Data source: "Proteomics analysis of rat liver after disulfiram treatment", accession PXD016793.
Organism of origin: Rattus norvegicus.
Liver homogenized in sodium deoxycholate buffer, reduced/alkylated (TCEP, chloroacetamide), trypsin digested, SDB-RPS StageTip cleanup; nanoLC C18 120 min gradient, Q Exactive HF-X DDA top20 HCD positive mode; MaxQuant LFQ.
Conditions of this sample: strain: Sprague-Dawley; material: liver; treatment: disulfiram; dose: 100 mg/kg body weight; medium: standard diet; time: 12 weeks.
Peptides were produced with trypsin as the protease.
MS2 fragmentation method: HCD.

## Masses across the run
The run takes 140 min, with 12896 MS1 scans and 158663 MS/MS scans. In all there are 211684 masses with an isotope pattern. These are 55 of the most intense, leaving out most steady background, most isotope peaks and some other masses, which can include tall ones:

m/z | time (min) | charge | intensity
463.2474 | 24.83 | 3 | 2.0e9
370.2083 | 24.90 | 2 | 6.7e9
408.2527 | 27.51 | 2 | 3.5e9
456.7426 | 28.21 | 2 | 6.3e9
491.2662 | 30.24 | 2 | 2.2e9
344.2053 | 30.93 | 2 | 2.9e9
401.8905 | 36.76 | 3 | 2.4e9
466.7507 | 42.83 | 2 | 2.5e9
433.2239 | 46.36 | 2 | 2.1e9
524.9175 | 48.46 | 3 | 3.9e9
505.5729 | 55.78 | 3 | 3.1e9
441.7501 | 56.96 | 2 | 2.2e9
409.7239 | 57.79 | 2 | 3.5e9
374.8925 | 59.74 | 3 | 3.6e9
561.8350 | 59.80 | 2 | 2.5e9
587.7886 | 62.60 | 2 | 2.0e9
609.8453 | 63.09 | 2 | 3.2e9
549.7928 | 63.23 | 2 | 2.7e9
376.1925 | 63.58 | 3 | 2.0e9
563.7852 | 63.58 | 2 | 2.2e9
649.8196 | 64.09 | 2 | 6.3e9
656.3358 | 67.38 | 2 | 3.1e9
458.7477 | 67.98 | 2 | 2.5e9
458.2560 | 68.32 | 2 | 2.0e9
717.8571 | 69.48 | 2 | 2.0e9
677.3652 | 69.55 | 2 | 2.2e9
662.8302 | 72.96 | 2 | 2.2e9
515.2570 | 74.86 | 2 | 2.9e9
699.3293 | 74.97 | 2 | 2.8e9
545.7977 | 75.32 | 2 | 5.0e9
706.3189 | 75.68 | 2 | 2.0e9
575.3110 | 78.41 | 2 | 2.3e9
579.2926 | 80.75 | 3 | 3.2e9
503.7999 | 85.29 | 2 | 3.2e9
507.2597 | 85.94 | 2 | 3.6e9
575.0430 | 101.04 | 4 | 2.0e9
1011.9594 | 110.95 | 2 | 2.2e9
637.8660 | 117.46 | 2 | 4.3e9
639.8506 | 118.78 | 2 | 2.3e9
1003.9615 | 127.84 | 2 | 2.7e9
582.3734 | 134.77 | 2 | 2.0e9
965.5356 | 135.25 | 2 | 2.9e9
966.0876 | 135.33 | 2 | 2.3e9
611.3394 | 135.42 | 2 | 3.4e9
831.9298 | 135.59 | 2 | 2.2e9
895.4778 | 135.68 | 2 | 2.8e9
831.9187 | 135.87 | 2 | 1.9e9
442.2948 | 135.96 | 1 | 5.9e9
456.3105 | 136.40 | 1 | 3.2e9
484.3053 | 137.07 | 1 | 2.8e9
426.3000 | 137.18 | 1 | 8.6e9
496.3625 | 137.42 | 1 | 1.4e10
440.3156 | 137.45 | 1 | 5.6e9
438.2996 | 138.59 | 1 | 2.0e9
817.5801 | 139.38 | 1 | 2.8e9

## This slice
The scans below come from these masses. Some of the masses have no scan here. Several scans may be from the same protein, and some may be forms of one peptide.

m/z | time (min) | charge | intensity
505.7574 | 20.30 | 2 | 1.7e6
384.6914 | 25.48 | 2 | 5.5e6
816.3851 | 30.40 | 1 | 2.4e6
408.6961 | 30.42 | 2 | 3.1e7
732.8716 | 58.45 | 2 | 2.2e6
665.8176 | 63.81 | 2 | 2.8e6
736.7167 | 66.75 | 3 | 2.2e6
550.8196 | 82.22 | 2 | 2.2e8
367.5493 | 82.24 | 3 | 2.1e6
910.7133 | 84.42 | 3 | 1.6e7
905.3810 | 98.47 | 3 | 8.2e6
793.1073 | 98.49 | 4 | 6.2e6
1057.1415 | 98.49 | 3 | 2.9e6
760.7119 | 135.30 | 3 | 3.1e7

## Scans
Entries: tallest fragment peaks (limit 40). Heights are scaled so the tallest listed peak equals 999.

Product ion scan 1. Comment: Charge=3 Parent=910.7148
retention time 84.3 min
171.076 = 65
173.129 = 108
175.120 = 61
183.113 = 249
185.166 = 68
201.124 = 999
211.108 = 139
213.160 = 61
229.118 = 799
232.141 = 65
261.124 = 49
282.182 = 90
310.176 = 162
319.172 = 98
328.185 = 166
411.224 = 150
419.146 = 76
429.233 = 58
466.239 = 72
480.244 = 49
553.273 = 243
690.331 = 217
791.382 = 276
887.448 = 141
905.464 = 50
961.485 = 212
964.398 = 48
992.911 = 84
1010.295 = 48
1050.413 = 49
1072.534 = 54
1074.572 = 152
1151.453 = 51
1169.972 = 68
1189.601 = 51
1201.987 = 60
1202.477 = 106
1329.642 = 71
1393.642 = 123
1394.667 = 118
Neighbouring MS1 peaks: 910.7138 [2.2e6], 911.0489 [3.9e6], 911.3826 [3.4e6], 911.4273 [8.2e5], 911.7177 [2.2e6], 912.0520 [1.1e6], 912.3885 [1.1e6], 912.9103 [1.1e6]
Peaks accounted for: 175.12 (y1), 232.14 (y2), 319.17 (y3), 466.24 (y4), 553.27 (y5), 690.33 (y6), 791.38 (y7), 961.49 (y9), 1074.57 (y10), 1189.60 (y11), 1393.64 (y13), 964.40 (y18^2), 992.91 (y19^2), 1050.41 (y20^2), 1151.45 (y22^2), 1201.99 (y23^2), 229.12 (b2), 328.19 (b3), 429.23 (b4), 887.45 (y8-NH3), 1169.97 (y23-CH4SO^2), 211.11 (b2-H2O), 310.18 (b3-H2O), 411.22 (b4-H2O), 201.12 (a2)
Top candidate: EVVTSDDGSDC(+57.02)GDGM(+15.99)DLGLTHSFSGR
ID confidence: 99%
Lower-ranked matches: nothing close
Source protein: Fibrinogen alpha chain (Fga, P06399)

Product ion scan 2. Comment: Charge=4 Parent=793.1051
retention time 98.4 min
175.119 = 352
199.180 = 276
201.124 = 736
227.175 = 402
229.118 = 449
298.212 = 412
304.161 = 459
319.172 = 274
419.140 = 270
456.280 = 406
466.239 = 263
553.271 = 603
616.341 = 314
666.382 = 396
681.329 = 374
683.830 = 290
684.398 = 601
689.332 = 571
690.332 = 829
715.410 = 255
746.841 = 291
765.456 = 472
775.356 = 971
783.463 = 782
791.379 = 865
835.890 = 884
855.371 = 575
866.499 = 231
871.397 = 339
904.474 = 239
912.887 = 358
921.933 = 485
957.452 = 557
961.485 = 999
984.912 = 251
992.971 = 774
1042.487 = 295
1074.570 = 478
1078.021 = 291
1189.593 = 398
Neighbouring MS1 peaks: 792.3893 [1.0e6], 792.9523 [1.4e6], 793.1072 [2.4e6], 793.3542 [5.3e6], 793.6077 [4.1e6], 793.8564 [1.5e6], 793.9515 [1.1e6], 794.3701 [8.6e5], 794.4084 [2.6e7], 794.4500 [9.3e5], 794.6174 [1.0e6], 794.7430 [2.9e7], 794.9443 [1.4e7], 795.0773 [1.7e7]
Compared with scan 1, this peptide measures about 439.27 Da heavier. Recurring here: scan 1's y3, y4, y5, y6, y7, y9, y10 and y11.
Peaks accounted for: 175.12 (y1), 319.17 (y3), 466.24 (y4), 553.27 (y5), 690.33 (y6), 791.38 (y7), 904.47 (y8), 961.49 (y9), 1074.57 (y10), 1189.59 (y11), 689.33 (y13^2), 746.84 (y14^2), 775.36 (y15^2), 855.37 (y16^2), 912.89 (y17^2), 984.91 (y19^2), 229.12 (b2), 456.28 (b4), 684.40 (b6), 783.46 (b7), 666.38 (b6-H2O), 765.46 (b7-H2O), 866.50 (b8-H2O), 201.12 (a2), 419.14 (internal TSDD)
Top candidate: EVVKEVVTSDDGSDC(+57.02)GDGMDLGLTHSFSGR
ID confidence: 99%
Lower-ranked matches: nothing close
Source protein: Fibrinogen alpha chain (Fga, P06399)

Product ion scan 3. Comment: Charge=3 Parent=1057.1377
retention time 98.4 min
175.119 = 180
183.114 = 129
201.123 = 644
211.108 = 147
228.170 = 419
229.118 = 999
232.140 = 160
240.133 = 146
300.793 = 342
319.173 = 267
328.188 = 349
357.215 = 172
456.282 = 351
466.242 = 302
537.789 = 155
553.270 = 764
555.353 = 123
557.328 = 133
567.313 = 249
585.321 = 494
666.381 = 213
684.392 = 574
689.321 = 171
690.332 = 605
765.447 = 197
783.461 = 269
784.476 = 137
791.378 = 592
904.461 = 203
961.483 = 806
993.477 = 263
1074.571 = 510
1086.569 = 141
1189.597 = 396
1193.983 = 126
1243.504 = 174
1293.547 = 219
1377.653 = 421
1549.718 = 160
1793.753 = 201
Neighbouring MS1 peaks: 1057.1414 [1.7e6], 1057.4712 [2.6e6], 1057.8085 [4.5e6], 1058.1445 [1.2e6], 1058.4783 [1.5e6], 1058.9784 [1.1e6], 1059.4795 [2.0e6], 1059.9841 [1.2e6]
The same neutral mass as scan 2, in a different charge state and at about the same time. The peaks in common include that scan's y4, y5, y6, y7, y8, y9, y10 and y11.
Peaks accounted for: 175.12 (y1), 232.14 (y2), 319.17 (y3), 466.24 (y4), 553.27 (y5), 690.33 (y6), 791.38 (y7), 904.46 (y8), 961.48 (y9), 1074.57 (y10), 537.79 (y10^2), 1189.60 (y11), 1377.65 (y13), 1549.72 (y15), 1193.98 (y23^2), 1243.50 (y24^2), 229.12 (b2), 328.19 (b3), 456.28 (b4), 585.32 (b5), 684.39 (b6), 783.46 (b7), 1086.57 (b10), 211.11 (b2-H2O), 567.31 (b5-H2O), 666.38 (b6-H2O), 765.45 (b7-H2O), 201.12 (a2), 557.33 (a5), 228.17 (internal VK), 357.22 (internal VKE)
Top candidate: EVVKEVVTSDDGSDC(+57.02)GDGMDLGLTHSFSGR
ID confidence: 99%
Lower-ranked matches: nothing close
Source protein: Fibrinogen alpha chain (Fga, P06399)

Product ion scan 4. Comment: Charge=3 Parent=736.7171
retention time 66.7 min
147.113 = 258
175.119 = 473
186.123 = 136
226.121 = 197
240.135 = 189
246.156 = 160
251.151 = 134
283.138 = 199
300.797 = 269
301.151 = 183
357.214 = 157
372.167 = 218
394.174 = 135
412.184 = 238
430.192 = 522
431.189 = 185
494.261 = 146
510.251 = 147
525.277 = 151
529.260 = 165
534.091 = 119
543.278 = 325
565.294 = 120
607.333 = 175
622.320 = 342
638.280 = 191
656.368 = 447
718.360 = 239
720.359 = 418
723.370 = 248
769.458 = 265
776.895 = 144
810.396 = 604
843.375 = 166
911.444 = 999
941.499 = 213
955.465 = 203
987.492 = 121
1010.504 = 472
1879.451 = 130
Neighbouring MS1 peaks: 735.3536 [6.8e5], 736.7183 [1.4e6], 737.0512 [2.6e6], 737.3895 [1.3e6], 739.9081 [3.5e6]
Peaks accounted for: 175.12 (y1), 565.29 (y5), 622.32 (y6), 723.37 (y7), 810.40 (y8), 911.44 (y9), 1010.50 (y10), 720.36 (y14^2), 776.90 (y15^2), 301.15 (b3), 430.19 (b4), 543.28 (b5), 656.37 (b6), 769.46 (b7), 941.50 (b9), 283.14 (b3-H2O), 412.18 (b4-H2O), 525.28 (b5-H2O), 357.21 (internal EKV)
Top candidate: GDKELLIGN(+0.98)EKVTSTGTSTTR
ID confidence: 98%
Lower-ranked matches: nothing close
Source protein: Fibrinogen alpha chain (Fga, P06399)

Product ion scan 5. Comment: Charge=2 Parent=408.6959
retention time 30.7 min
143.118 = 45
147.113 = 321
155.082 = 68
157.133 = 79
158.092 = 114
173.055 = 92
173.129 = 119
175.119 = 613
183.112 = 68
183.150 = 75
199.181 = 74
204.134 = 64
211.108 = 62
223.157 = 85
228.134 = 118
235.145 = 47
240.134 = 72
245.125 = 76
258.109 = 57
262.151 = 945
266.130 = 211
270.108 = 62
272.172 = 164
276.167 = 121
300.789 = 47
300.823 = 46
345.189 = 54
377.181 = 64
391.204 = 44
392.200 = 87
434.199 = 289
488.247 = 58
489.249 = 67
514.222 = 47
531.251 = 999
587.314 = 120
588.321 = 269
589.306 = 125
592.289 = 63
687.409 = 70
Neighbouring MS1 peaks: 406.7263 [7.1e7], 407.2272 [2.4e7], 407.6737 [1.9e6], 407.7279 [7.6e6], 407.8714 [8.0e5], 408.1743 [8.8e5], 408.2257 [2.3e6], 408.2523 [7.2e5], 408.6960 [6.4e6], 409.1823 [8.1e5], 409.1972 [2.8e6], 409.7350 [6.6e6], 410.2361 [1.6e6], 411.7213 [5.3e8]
Peaks accounted for: 175.12 (y1), 262.15 (y2), 377.18 (y3), 434.20 (y4), 531.25 (y5), 266.13 (y5^2), 173.06 (b2), 158.09 (y1-NH3), 245.13 (y2-NH3), 514.22 (y5-NH3), 155.08 (internal PG), 270.11 (internal PGD)
Top candidate: GDLPGDSR
ID confidence: 99%
Lower-ranked matches: nothing close
Source protein: Fibrinogen alpha chain (Fga, P06399)

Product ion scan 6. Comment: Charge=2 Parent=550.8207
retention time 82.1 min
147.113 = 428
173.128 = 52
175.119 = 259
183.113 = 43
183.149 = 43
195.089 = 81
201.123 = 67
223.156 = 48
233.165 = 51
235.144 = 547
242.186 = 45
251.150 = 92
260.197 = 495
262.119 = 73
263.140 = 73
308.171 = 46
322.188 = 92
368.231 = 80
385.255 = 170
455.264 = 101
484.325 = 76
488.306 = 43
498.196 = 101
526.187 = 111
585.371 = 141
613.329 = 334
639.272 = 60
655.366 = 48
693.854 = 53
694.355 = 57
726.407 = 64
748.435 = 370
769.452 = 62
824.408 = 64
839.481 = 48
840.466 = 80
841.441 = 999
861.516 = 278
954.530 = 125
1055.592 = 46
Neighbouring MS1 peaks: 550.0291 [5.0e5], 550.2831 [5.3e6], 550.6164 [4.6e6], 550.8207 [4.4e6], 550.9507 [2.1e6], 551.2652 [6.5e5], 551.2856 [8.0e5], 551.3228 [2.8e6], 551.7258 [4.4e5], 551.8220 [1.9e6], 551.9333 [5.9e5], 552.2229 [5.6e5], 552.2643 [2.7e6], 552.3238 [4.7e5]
Peaks accounted for: 147.11 (y1), 260.20 (y2), 488.31 (y4), 613.33 (b5), 726.41 (b6), 841.44 (b7), 954.53 (b8), 242.19 (y2-H2O), 824.41 (b7-NH3)
Top candidate: RLEVDIDIK
ID confidence: 99%
Lower-ranked matches: nothing close
Source protein: Fibrinogen alpha chain (Fga, P06399)

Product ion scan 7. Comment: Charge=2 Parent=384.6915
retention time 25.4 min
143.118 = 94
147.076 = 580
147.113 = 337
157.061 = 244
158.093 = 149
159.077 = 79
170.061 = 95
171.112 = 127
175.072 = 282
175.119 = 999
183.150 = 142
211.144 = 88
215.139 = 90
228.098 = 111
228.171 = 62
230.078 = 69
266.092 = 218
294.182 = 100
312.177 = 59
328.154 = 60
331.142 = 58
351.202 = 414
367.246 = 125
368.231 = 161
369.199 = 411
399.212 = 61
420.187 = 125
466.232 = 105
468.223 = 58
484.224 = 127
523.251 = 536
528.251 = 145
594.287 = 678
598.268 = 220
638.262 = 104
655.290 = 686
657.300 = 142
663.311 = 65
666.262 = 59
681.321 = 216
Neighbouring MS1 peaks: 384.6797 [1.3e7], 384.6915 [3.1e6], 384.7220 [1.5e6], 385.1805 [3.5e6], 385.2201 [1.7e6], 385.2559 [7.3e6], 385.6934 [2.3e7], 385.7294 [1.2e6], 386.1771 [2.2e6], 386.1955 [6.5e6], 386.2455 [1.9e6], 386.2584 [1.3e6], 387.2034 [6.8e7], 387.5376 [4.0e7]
Peaks accounted for: 175.12 (y1), 312.18 (y2), 369.20 (y3), 484.22 (y4), 598.27 (y5), 655.29 (y6), 171.11 (b2), 158.09 (y1-NH3), 638.26 (y6-NH3), 143.12 (a2)
Top candidate: LGNDGHR
ID confidence: 99%
Lower-ranked matches: nothing close
Source protein: Fibrinogen alpha chain (Fga, P06399)

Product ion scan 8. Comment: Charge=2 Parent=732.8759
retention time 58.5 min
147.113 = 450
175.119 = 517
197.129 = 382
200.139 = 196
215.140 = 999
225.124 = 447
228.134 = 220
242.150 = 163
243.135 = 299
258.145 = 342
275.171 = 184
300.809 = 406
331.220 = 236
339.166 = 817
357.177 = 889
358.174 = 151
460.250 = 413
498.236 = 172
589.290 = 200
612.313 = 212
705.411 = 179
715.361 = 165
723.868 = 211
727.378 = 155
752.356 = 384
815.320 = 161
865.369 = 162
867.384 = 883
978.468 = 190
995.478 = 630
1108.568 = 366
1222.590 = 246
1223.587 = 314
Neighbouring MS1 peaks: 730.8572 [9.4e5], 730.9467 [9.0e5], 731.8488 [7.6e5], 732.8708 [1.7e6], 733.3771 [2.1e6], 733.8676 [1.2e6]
Peaks accounted for: 147.11 (y1), 275.17 (y2), 460.25 (y4), 589.29 (y5), 752.36 (y6), 867.38 (y7), 995.48 (y8), 1108.57 (y9), 243.14 (b2), 357.18 (b3), 258.15 (y2-NH3), 225.12 (b2-H2O), 339.17 (b3-H2O), 215.14 (a2), 723.87 (p-H2O^2), 200.14 (internal IN-CO), 228.13 (internal IN)
Top candidate: EINLKDYEGQQK
ID confidence: 90%
Lower-ranked matches: nothing close
Source protein: Fibrinogen alpha chain (Fga, P06399)

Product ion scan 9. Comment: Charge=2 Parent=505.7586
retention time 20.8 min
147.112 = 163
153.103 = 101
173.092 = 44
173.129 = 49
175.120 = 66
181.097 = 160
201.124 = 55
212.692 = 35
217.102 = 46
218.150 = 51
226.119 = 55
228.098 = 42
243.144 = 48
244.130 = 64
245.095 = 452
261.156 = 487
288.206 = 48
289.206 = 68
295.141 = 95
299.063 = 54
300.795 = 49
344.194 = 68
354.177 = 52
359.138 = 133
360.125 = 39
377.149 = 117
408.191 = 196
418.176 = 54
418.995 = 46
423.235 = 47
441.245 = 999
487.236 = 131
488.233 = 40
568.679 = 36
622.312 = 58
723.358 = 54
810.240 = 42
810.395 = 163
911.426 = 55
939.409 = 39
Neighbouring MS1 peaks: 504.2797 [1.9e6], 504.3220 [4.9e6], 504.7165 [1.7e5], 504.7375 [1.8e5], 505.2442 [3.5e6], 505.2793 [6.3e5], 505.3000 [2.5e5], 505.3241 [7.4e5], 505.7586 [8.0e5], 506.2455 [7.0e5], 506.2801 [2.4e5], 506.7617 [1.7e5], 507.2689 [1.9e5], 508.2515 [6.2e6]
Against scan 4, this peptide measures about 1197.63 Da lighter. The peaks in common include scan 4's y1, y6, y7, y8 and y9.
Peaks accounted for: 175.12 (y1), 622.31 (y6), 723.36 (y7), 810.40 (y8), 911.43 (y9), 201.12 (b2), 173.13 (a2)
Top candidate: VTSTGTSTTR
ID confidence: 85%
Lower-ranked matches: nothing close
Source protein: Fibrinogen alpha chain (Fga, P06399)

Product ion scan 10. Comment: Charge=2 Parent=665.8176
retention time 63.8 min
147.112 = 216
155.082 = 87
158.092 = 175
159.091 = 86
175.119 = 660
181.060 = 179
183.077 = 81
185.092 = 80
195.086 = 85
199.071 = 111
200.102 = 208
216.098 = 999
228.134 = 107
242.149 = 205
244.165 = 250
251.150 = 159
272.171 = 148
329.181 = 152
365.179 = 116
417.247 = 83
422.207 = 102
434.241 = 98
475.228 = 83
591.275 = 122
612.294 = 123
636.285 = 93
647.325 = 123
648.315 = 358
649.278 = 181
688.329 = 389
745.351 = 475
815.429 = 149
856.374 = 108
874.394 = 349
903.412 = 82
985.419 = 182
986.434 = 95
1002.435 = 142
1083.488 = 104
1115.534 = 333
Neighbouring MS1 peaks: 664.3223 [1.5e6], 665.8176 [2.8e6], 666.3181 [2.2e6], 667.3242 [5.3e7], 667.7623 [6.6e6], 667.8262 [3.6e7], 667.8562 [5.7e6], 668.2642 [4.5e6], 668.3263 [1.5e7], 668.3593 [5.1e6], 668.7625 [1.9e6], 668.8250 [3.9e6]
Peaks accounted for: 147.11 (y1), 365.18 (y2), 591.28 (y4), 688.33 (y5), 745.35 (y6), 874.39 (y7), 1115.53 (y9), 216.10 (b2), 329.18 (b3), 856.37 (y7-H2O), 985.42 (y8-NH3), 199.07 (b2-NH3), 155.08 (internal GP), 242.15 (internal QL), 159.09 (Imm-W)
Top candidate: SQLQEGPPEW(+31.99)K
ID confidence: 90%
Lower-ranked matches: nothing close
Source protein: Fibrinogen alpha chain (Fga, P06399)

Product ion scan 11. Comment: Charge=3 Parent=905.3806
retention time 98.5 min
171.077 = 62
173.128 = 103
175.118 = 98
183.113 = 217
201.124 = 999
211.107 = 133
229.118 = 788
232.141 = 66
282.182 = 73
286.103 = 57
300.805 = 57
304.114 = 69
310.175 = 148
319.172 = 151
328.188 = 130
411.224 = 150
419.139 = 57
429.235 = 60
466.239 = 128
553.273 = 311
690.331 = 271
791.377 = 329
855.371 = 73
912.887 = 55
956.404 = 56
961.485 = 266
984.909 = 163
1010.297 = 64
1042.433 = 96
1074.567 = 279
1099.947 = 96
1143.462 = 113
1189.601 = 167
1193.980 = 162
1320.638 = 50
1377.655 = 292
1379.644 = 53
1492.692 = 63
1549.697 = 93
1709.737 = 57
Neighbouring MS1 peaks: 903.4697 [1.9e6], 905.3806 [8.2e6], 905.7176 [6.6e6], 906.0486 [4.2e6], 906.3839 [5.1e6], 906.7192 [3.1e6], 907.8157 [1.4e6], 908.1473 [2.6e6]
Compared with scan 1, the neutral mass is about 16.00 Da lighter. Recurring here: scan 1's y3, y4, y5, y6, y7, y9, y10 and y11. Moved by the same mass, divided by the ion's charge: scan 1's y13 to 1377.66, y18^2 to 956.40, y19^2 to 984.91, y20^2 to 1042.43, y22^2 to 1143.46.
Peaks accounted for: 175.12 (y1), 232.14 (y2), 319.17 (y3), 466.24 (y4), 553.27 (y5), 690.33 (y6), 791.38 (y7), 961.49 (y9), 1074.57 (y10), 1189.60 (y11), 1320.64 (y12), 1377.66 (y13), 1492.69 (y14), 1549.70 (y15), 1709.74 (y16), 855.37 (y16^2), 912.89 (y17^2), 956.40 (y18^2), 984.91 (y19^2), 1042.43 (y20^2), 1099.95 (y21^2), 1143.46 (y22^2), 1193.98 (y23^2), 229.12 (b2), 328.19 (b3), 429.24 (b4), 211.11 (b2-H2O), 310.18 (b3-H2O), 411.22 (b4-H2O), 201.12 (a2), 286.10 (internal TSD-H2O), 304.11 (internal TSD), 419.14 (internal TSDD)
Top candidate: EVVTSDDGSDC(+57.02)GDGMDLGLTHSFSGR
ID confidence: 99%
Lower-ranked matches: nothing close
Source protein: Fibrinogen alpha chain (Fga, P06399)

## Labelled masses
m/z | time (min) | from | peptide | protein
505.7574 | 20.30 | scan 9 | VTSTGTSTTR | Fga
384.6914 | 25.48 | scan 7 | LGNDGHR | Fga
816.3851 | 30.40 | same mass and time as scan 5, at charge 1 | GDLPGDSR | Fga
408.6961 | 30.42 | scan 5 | GDLPGDSR | Fga
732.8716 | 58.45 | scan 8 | EINLKDYEGQQK | Fga
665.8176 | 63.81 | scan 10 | SQLQEGPPEW(+31.99)K | Fga
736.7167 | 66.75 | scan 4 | GDKELLIGN(+0.98)EKVTSTGTSTTR | Fga
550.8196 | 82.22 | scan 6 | RLEVDIDIK | Fga
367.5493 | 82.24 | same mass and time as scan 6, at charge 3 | RLEVDIDIK | Fga
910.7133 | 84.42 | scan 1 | EVVTSDDGSDC(+57.02)GDGM(+15.99)DLGLTHSFSGR | Fga
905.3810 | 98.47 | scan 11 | EVVTSDDGSDC(+57.02)GDGMDLGLTHSFSGR | Fga
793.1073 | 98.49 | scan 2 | EVVKEVVTSDDGSDC(+57.02)GDGMDLGLTHSFSGR | Fga
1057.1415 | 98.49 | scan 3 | EVVKEVVTSDDGSDC(+57.02)GDGMDLGLTHSFSGR | Fga
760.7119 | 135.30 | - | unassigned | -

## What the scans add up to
- Scans 1, 2, 3, 4, 5, 6, 7, 8, 9, 10 and 11: 9 peptides of Fibrinogen alpha chain (Fga, P06399). These scans cover residues 169-177, 192-203, 240-250, 273-280, 381-401 and 413-449 of its 782 residues.